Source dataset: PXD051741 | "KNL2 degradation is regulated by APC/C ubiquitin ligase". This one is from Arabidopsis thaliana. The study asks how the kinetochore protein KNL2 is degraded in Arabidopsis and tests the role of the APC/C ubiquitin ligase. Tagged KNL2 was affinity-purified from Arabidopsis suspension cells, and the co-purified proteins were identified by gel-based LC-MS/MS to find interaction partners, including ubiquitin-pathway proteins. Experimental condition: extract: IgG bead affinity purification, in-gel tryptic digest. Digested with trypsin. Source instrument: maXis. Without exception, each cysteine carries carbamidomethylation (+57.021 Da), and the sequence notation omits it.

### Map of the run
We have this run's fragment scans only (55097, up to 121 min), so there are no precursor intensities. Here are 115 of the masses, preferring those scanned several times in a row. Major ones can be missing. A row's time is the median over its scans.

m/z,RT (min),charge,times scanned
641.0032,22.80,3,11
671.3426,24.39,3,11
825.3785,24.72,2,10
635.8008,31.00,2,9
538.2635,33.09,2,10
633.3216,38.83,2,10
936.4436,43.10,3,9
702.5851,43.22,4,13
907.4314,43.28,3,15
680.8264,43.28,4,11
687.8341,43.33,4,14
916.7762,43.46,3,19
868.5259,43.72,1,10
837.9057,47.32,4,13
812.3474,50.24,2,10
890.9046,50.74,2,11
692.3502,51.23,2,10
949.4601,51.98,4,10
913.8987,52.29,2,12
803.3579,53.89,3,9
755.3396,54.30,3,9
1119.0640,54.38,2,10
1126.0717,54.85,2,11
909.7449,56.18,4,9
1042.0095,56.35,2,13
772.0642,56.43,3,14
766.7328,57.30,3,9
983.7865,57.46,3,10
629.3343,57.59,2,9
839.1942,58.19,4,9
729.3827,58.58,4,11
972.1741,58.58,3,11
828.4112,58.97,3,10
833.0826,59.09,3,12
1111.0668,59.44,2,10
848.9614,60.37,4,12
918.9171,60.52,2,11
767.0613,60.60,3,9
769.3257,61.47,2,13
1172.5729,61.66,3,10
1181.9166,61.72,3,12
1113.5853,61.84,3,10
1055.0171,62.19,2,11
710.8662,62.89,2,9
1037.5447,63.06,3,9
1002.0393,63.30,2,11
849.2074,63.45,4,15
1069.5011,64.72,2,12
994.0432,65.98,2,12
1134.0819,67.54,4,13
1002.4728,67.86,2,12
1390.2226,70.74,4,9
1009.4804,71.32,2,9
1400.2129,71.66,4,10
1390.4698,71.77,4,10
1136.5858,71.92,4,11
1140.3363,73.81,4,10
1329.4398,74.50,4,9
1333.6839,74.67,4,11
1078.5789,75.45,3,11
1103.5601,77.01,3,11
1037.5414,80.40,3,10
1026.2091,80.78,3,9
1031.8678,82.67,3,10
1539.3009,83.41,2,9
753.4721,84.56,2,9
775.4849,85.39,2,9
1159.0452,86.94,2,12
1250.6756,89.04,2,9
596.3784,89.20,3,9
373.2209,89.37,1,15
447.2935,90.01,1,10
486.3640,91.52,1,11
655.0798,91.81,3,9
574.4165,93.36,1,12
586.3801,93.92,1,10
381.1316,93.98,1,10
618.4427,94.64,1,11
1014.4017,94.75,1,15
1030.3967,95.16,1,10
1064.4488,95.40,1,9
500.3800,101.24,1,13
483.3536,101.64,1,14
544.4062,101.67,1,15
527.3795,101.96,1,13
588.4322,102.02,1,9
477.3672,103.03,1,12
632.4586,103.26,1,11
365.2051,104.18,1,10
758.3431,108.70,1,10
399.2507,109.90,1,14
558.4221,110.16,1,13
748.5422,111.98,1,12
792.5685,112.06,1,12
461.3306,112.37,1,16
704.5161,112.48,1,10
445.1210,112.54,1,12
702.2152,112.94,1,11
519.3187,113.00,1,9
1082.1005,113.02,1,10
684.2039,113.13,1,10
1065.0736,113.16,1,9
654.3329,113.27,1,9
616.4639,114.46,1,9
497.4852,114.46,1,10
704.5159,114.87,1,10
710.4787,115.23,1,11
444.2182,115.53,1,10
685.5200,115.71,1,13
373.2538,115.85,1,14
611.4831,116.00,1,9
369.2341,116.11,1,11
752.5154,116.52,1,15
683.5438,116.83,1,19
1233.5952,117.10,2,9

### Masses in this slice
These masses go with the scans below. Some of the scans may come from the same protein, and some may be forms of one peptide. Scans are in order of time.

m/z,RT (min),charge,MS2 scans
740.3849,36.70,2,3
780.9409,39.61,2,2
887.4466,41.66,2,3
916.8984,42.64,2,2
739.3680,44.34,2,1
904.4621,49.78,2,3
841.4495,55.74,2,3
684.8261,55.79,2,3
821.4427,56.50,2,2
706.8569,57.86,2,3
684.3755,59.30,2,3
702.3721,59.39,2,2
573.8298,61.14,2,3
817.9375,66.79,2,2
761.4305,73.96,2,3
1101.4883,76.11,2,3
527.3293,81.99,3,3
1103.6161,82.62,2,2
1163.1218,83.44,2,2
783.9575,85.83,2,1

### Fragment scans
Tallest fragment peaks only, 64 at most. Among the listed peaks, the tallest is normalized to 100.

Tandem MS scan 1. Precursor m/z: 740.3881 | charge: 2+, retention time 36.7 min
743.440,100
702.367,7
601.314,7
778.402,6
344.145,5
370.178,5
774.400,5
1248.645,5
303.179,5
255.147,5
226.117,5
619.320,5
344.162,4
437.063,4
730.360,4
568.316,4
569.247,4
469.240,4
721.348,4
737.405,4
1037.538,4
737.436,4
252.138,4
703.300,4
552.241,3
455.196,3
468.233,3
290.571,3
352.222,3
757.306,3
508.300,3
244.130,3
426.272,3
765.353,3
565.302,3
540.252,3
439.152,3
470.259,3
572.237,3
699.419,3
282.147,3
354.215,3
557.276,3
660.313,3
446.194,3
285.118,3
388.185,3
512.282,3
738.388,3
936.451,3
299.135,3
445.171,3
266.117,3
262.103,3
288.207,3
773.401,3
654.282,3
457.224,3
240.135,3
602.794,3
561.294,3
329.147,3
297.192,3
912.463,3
Peak annotations:
- 565.302: y4
- 702.367: y5
- 773.401: y6
- 512.282: y8(2+)
- 457.224: b4
- 778.402: b7
Likeliest peptide: ILDDLHAHLYNR 90%
Source protein: Exocyst complex component SEC8 (SEC8, Q93YU5)

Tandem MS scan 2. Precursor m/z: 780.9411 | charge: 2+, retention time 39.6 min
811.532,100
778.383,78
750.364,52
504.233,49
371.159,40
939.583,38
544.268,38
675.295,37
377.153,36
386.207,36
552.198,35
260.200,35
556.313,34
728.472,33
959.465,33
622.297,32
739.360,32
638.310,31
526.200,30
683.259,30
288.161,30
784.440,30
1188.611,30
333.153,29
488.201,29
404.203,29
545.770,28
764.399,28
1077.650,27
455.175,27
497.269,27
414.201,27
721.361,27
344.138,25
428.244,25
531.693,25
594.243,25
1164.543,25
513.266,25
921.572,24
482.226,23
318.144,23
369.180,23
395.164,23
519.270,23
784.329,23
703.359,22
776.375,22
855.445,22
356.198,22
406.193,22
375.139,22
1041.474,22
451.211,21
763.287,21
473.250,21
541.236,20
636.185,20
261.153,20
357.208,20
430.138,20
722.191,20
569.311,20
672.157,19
Peak annotations:
- 260.200: y2
- 811.532: y7
- 939.583: y8
- 414.201: b4
- 622.297: b6
- 750.364: b7
- 1188.611: b11
- 921.572: y8-H2O
- 386.207: a4
Likeliest peptide: AVENAHQPIEVILK 90%
Source protein: Protein STABILIZED1 (STA1, Q9ZT71)

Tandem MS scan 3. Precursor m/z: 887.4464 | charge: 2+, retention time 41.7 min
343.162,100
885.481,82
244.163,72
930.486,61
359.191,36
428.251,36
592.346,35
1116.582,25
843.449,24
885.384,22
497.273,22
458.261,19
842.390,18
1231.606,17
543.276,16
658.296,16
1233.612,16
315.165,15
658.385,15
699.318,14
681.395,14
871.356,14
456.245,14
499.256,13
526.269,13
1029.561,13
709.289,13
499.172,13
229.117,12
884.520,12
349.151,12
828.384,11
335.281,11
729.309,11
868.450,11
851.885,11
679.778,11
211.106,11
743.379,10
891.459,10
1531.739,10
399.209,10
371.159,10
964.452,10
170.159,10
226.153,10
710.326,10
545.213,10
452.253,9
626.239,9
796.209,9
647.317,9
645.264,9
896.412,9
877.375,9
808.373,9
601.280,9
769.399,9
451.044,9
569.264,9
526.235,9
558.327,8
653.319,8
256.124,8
Peak annotations:
- 244.163: y2
- 359.191: y3
- 458.261: y4
- 658.385: y6
- 843.449: y8
- 930.486: y9
- 1029.561: y10
- 1116.582: y11
- 1231.606: y12
- 229.117: b2
- 343.162: b3
- 456.245: b4
- 543.276: b5
- 658.296: b6
- 226.153: y2-H2O
- 769.399: y7-NH3
- 211.106: b2-H2O
- 315.165: a3
- 428.251: a4
Likeliest peptide: LDNLSDSVSGQTVVDPK 99%
Source protein: Protein STABILIZED1 (STA1, Q9ZT71)

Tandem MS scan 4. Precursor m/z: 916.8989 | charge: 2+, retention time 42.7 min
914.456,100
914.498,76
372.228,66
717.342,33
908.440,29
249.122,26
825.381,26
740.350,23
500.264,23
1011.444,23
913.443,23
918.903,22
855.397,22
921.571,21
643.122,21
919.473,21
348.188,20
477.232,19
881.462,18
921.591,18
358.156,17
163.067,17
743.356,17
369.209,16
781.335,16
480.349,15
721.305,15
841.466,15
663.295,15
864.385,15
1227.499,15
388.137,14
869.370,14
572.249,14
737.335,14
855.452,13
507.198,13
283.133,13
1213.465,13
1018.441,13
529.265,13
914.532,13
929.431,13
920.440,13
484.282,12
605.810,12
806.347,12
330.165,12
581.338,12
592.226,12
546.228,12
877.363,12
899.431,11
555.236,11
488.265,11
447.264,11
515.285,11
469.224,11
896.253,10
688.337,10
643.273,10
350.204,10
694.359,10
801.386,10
Peak annotations:
- 372.228: y4
- 717.342: y7
- 864.385: y8
- 1011.444: y9
- 1227.499: y11
- 249.122: b2
- 348.188: b3
- 477.232: b4
- 721.305: b6
Likeliest peptide: TFVEEDTFM[Oxidation]TDEPGAK 99%
Source protein: Protein LEO1 homolog (VIP4, Q9FNQ0)

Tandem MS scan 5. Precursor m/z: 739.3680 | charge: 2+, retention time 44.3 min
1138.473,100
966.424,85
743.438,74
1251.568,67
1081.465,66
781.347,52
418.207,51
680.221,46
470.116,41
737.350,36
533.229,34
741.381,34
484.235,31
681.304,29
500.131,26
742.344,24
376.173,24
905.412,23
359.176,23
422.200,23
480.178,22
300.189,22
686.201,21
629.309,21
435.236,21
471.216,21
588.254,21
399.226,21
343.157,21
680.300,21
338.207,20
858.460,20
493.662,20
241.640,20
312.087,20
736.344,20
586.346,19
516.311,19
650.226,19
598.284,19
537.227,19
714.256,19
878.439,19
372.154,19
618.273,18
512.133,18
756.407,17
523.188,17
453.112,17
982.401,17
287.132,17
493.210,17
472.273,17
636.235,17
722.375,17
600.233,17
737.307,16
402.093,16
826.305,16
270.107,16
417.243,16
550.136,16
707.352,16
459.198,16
Peak annotations:
- 418.207: y3
- 533.229: y4
- 680.300: y5
- 781.347: y6
- 966.424: y8
- 1081.465: y9
- 1138.473: y10
- 1251.568: y11
- 399.226: int(ILGD)
Likeliest peptide: LILGDGQTFDENR 99%
Source protein: THO complex subunit 5B (THO5B, F4K4J0)

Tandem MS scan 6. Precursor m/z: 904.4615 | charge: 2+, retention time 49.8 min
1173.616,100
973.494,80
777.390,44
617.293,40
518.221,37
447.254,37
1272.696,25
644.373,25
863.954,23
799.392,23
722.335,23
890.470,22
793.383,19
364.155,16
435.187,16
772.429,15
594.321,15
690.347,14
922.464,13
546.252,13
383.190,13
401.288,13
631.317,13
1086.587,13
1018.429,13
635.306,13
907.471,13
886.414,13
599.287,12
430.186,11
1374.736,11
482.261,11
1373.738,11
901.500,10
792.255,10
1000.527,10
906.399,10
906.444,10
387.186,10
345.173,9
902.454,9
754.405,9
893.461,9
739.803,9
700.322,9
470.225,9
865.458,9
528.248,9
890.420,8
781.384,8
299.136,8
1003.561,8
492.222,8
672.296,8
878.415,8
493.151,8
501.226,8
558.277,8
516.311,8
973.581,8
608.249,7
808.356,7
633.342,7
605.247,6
Peak annotations:
- 401.288: y3
- 516.311: y4
- 644.373: y6
- 772.429: y7
- 973.494: y9
- 1086.587: y10
- 1173.616: y11
- 1272.696: y12
- 1373.738: y13
- 364.155: b3
- 435.187: b4
- 635.306: b6
- 722.335: b7
- 922.464: b9
- 518.221: b5-H2O
- 617.293: b6-H2O
- 387.186: int(DATV)
- 1374.736: y13 13C
Likeliest peptide: FTDATVSISNQGADLIR 99%
Source protein: Exocyst complex component SEC8 (SEC8, Q93YU5)

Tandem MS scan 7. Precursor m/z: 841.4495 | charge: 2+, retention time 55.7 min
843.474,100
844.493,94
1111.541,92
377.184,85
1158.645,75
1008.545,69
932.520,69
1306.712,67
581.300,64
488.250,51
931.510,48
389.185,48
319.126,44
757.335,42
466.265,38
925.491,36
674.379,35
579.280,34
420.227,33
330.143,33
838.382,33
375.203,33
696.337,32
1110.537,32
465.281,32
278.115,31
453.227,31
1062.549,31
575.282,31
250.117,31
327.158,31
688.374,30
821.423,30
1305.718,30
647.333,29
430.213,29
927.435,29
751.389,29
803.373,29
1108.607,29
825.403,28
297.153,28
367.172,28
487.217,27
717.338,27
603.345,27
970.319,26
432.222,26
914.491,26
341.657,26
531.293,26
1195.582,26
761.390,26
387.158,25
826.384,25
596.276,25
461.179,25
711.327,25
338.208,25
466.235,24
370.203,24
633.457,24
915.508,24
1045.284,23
Peak annotations:
- 603.345: y6
- 674.379: y7
- 844.493: y9
- 931.510: y10
- 466.265: y10(2+)
- 1158.645: y13
- 1305.718: y14
- 278.115: b2
- 377.184: b3
- 751.389: b7
- 914.491: y10-NH3
- 250.117: a2
- 375.203: int(FGGI)
Likeliest peptide: NYVFGGISGIAANASIK 90%
Source protein: Exocyst complex component SEC8 (SEC8, Q93YU5)

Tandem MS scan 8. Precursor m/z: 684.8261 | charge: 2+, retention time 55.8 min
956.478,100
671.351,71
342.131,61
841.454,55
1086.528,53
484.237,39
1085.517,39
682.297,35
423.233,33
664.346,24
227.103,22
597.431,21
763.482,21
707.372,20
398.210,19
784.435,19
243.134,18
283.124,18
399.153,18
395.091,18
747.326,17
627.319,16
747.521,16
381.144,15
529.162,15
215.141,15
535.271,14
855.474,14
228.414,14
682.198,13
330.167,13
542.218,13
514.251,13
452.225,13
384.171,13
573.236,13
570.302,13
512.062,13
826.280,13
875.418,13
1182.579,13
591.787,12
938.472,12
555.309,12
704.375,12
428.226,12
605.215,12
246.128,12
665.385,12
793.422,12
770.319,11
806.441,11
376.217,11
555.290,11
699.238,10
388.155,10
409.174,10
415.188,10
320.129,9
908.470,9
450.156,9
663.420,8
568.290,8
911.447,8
Peak annotations:
- 423.233: y3
- 570.302: y4
- 671.351: y5
- 784.435: y6
- 841.454: y7
- 956.478: y8
- 1085.517: y9
- 1182.579: y10
- 591.787: y10(2+)
- 627.319: y11(2+)
- 938.472: y8-H2O
- 342.131: int(PED)
Likeliest peptide: DAPEDGLTFTFR 99%
Source protein: Exocyst complex component SEC8 (SEC8, Q93YU5)

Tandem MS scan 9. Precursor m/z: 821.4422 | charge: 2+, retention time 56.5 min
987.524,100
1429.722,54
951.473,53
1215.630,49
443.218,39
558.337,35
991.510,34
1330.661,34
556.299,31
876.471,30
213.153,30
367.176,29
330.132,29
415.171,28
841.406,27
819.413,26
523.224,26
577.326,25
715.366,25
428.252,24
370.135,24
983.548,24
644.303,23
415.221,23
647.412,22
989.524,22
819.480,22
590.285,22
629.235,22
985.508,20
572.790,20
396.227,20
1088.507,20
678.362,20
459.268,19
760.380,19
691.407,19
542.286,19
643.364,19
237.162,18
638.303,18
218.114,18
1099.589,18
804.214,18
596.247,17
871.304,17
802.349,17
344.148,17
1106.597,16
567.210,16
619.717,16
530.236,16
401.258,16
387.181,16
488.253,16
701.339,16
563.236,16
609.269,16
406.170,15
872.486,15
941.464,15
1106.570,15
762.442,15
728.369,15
Peak annotations:
- 459.268: y4
- 558.337: y5
- 872.486: y8
- 987.524: y9
- 1215.630: y11
- 1330.661: y12
- 1429.722: y13
- 715.366: y13(2+)
- 542.286: b5
- 330.132: int(VDD)
- 344.148: int(DDI)
Likeliest peptide: IVVDDIDNTVVNLGR 99%
Source protein: Transmembrane protein (C24_LOCUS20536, A0A5S9XZJ7)

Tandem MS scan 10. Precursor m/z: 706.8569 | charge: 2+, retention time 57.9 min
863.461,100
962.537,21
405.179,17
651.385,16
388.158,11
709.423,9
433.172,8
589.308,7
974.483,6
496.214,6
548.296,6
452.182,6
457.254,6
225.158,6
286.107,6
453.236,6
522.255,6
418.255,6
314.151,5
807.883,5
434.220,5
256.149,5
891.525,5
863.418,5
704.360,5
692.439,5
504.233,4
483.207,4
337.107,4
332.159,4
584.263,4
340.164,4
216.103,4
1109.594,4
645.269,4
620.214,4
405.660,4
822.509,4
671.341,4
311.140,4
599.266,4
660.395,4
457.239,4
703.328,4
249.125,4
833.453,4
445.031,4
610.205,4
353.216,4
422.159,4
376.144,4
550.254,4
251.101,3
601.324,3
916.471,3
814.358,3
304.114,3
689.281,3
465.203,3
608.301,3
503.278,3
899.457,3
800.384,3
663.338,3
Peak annotations:
- 651.385: y5
- 863.461: y7
- 962.537: y8
- 1109.594: y9
- 663.338: y11(2+)
- 304.114: b3
- 550.254: b5
- 286.107: b3-H2O
- 433.172: b4-H2O
- 522.255: a5
Likeliest peptide: SDTFVPDLSLYR 90%
Source protein: THO complex subunit 5B (THO5B, F4K4J0)

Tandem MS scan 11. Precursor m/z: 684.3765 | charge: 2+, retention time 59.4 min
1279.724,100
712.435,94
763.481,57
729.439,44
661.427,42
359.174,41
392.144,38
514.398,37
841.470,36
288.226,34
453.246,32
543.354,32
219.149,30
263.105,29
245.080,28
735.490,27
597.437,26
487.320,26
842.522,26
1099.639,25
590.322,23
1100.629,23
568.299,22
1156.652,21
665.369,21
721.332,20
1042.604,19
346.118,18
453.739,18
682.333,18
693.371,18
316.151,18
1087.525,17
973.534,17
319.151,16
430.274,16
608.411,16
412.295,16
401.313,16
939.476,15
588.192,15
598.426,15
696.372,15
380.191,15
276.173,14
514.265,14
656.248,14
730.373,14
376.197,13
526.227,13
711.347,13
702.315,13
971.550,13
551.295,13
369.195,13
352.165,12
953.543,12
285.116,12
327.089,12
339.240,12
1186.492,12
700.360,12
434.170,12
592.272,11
Peak annotations:
- 430.274: y4
- 543.354: y5
- 729.439: y6
- 842.522: y7
- 971.550: y8
- 1042.604: y9
- 1099.639: y10
- 1156.652: y11
- 526.227: b6
- 953.543: y8-H2O
Likeliest peptide: NPGGAELWLAAIR 90%
Source protein: Protein STABILIZED1 (STA1, Q9ZT71)

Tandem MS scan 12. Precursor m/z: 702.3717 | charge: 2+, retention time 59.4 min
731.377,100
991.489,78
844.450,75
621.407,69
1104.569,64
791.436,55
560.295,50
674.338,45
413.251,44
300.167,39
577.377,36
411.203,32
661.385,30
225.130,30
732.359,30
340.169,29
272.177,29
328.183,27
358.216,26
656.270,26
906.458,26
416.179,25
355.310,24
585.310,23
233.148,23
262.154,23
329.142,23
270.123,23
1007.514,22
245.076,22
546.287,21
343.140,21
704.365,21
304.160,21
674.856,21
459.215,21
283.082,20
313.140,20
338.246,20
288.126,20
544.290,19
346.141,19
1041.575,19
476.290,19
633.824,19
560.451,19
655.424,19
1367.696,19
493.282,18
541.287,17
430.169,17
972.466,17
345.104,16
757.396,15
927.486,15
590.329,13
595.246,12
Peak annotations:
- 304.160: y2
- 546.287: y4
- 674.338: y5
- 731.377: y6
- 844.450: y7
- 991.489: y8
- 1104.569: y9
- 300.167: b2
- 413.251: b3
- 560.295: b4
- 416.179: y3-NH3
- 927.486: y8-CH4SO
- 272.177: a2
Likeliest peptide: LWLM[Oxidation]LGQLEER 99%
Source protein: Protein STABILIZED1 (STA1, Q9ZT71)

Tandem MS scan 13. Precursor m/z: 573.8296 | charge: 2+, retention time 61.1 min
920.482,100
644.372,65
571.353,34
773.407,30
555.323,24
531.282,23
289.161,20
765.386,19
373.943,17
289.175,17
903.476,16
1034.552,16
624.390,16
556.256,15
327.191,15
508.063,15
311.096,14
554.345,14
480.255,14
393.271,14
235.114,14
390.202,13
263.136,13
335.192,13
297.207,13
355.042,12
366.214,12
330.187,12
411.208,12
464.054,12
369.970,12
Peak annotations:
- 289.161: y2
- 531.282: y4
- 644.372: y5
- 773.407: y6
- 920.482: y7
- 390.202: int(IFE)
Likeliest peptide: LIFELLENR 99%
Source protein: Probable ubiquitin-like-specific protease 2B (ULP2B, Q8L7S0)

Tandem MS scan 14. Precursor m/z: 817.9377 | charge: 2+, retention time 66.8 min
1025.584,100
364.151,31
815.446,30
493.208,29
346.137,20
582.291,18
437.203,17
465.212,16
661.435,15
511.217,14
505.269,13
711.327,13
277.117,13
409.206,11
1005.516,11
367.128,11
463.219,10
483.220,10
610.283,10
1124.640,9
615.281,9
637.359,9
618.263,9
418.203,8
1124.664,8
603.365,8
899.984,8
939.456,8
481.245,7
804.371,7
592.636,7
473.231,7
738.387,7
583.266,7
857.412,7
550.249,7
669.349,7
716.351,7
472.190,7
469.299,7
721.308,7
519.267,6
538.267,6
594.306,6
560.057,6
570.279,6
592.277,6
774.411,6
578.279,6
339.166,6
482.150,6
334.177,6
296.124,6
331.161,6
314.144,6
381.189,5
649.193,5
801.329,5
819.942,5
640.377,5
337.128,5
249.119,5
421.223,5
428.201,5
Peak annotations:
- 603.365: y5
- 815.446: y7
- 1025.584: y9
- 1124.664: y10
- 277.117: b2
- 364.151: b3
- 511.217: b4
- 610.283: b5
- 346.137: b3-H2O
- 493.208: b4-H2O
- 592.277: b5-H2O
- 249.119: a2
- 483.220: a4
- 582.291: a5
- 334.177: int(SFV)
- 463.219: int(ESFV)
Likeliest peptide: FESFVPIPDTLLEK 90%
Source protein: Protein STABILIZED1 (STA1, Q9ZT71)

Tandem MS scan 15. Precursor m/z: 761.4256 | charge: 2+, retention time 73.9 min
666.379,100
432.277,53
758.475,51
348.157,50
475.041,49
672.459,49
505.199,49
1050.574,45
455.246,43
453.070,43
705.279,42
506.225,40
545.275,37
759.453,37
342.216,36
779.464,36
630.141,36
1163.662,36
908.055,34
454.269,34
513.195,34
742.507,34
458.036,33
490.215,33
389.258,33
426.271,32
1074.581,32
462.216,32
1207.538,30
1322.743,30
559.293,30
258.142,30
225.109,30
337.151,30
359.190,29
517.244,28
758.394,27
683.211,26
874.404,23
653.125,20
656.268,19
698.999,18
Peak annotations:
- 432.277: y4
- 666.379: y6
- 779.464: y7
- 1050.574: y10
- 1163.662: y11
- 359.190: b4
- 454.269: b5-H2O
Likeliest peptide: SLSALGDVIYALATK 90%
Source protein: Kinesin-like protein KIN-14R (KIN14R, F4IJK6)

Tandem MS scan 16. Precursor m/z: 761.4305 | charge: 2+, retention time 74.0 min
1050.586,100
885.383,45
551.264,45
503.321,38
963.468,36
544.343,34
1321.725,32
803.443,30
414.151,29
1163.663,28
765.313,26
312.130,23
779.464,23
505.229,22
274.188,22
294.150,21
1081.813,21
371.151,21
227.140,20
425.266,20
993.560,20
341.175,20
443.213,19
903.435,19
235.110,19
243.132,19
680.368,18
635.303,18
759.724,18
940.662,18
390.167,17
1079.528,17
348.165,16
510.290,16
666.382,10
Same precursor as scan 15 and at about the same time. Recurring here: scan 15's y6, y7, y10 and y11.
Peak annotations:
- 503.321: y5
- 666.382: y6
- 779.464: y7
- 993.560: y9
- 1050.586: y10
- 1163.663: y11
- 1321.725: y13
- 341.175: b4-H2O
Likeliest peptide: SLSALGDVIYALATK 99%
Source protein: Kinesin-like protein KIN-14R (KIN14R, F4IJK6)

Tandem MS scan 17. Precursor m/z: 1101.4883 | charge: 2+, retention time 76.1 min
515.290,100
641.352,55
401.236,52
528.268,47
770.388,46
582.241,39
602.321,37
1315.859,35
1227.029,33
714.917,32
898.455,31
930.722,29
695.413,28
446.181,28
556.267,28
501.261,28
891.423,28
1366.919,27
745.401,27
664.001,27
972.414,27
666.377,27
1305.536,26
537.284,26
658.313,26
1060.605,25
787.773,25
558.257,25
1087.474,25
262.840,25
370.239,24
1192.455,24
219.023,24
Peak annotations:
- 528.268: b5
- 641.352: b6
- 770.388: b7
- 898.455: b8
Likeliest peptide: DIEGLLEQLDDESYEDYR 90%
Source protein: Nardilysin-like (At1g06900, F4HNU6)

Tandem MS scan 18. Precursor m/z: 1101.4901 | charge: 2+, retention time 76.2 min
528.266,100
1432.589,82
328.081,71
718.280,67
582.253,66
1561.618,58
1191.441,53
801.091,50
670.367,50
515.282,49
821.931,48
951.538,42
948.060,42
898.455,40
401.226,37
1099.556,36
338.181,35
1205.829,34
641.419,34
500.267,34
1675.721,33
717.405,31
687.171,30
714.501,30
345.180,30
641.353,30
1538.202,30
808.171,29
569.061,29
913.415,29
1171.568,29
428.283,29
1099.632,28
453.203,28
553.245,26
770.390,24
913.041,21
Same precursor as scan 17 and at about the same time. Shared peaks include that scan's b5, b6, b7 and b8.
Peak annotations:
- 338.181: y2
- 453.203: y3
- 582.253: y4
- 1191.441: y9
- 1432.589: y11
- 1561.618: y12
- 528.266: b5
- 641.353: b6
- 770.390: b7
- 898.455: b8
- 500.267: a5
Likeliest peptide: DIEGLLEQLDDESYEDYR 90%
Source protein: Nardilysin-like (At1g06900, F4HNU6)

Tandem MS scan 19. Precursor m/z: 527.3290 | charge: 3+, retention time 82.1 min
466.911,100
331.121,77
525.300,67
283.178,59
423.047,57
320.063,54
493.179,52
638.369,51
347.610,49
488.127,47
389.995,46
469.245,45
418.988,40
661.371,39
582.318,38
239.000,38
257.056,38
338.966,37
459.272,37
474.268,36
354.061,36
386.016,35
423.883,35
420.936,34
Peak annotations: no ion series assigned
Likeliest peptide: none found

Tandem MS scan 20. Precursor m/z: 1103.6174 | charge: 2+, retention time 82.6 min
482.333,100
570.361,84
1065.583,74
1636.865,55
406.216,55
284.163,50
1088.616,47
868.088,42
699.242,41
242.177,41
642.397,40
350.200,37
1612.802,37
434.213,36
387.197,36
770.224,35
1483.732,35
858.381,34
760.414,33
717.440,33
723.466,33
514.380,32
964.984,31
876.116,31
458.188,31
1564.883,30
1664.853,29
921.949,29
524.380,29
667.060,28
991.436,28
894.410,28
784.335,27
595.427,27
Peak annotations:
- 570.361: y5
- 717.440: y6
- 1065.583: y9
- 1483.732: y13
- 524.380: b5
- 595.427: b6
- 723.466: b7
- 1636.865: b15
- 1664.853: y15-H2O
Likeliest peptide: LLALIAQGFDVSNFFPQVVK 90%
Source protein: AP-3 complex subunit beta (PAT2, F4IWW1)

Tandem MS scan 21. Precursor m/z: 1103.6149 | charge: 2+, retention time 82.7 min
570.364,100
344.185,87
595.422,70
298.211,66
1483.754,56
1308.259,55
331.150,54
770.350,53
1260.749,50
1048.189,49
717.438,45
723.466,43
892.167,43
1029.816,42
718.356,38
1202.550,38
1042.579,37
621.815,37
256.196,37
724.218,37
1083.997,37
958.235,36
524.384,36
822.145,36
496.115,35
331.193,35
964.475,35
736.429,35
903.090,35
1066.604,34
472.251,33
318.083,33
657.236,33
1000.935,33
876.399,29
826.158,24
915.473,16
Same precursor as scan 20 and at about the same time. Shared peaks include scan 20's b5, b6, b7, y5, y6 and y13.
Peak annotations:
- 570.364: y5
- 717.438: y6
- 1483.754: y13
- 298.211: b3
- 524.384: b5
- 595.422: b6
- 723.466: b7
- 1042.579: b10
Likeliest peptide: LLALIAQGFDVSNFFPQVVK 90%
Source protein: AP-3 complex subunit beta (PAT2, F4IWW1)

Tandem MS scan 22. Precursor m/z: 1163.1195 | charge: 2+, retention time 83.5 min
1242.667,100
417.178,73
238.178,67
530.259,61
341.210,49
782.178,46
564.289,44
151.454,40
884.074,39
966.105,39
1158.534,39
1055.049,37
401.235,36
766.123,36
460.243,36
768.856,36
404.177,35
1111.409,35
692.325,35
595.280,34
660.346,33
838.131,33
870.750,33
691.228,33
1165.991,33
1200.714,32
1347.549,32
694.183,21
Peak annotations:
- 595.280: y5
- 692.325: y6
- 1242.667: y11
- 417.178: b3
- 530.259: b4
Likeliest peptide: TEWLPTEIIPIINIPEFGDK 90%
Source protein: Leucine--tRNA ligase, cytoplasmic (At1g09620, F4I116)

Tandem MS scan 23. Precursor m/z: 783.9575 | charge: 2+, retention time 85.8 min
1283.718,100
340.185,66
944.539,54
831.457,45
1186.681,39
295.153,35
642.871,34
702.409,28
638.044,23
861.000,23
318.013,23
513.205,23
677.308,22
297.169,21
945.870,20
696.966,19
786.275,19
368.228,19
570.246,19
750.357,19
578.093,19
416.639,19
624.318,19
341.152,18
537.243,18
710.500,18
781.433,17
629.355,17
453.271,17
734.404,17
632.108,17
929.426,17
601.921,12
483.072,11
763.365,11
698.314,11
Peak annotations:
- 702.409: y6
- 831.457: y7
- 944.539: y8
- 1283.718: y11
- 340.185: int(LPE)
- 453.271: int(ILPE)
Likeliest peptide: GILPEILEELLTAR 90%
Source protein: DNA polymerase delta catalytic subunit (POLD1, Q9LVN7)

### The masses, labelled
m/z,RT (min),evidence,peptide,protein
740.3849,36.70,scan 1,ILDDLHAHLYNR,SEC8
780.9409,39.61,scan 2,AVENAHQPIEVILK,STA1
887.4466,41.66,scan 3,LDNLSDSVSGQTVVDPK,STA1
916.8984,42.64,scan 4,TFVEEDTFM[Oxidation]TDEPGAK,VIP4
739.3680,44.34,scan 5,LILGDGQTFDENR,THO5B
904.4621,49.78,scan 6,FTDATVSISNQGADLIR,SEC8
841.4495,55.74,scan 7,NYVFGGISGIAANASIK,SEC8
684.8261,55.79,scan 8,DAPEDGLTFTFR,SEC8
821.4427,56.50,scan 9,IVVDDIDNTVVNLGR,Transmembrane protein (A0A5S9XZJ7)
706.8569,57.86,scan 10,SDTFVPDLSLYR,THO5B
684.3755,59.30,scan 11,NPGGAELWLAAIR,STA1
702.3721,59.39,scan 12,LWLM[Oxidation]LGQLEER,STA1
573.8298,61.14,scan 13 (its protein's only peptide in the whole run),LIFELLENR,ULP2B (rests on one peptide)
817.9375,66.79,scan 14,FESFVPIPDTLLEK,STA1
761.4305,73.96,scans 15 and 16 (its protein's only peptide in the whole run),SLSALGDVIYALATK,KIN14R (rests on one peptide)
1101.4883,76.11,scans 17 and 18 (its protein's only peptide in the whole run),DIEGLLEQLDDESYEDYR,At1g06900 (rests on one peptide)
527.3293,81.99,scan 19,unknown,-
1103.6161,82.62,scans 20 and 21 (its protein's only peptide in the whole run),LLALIAQGFDVSNFFPQVVK,PAT2 (rests on one peptide)
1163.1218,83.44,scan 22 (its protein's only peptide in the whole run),TEWLPTEIIPIINIPEFGDK,At1g09620 (rests on one peptide)
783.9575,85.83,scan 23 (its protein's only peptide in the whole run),GILPEILEELLTAR,POLD1 (rests on one peptide)

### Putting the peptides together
- Scans 1, 6, 7 and 8: 4 peptides of Exocyst complex component SEC8 (SEC8, Q93YU5). These scans cover residues 200-211, 555-583 and 935-951 of its 1053 residues.
- Scans 2, 3, 11, 12 and 14: 5 peptides of Protein STABILIZED1 (STA1, Q9ZT71). These scans cover residues 272-285, 333-349, 796-806, 858-870 and 1003-1016 of its 1029 residues.
- Scans 5 and 10: 2 peptides of THO complex subunit 5B (THO5B, F4K4J0). These scans cover residues 410-422 and 455-466 of its 819 residues.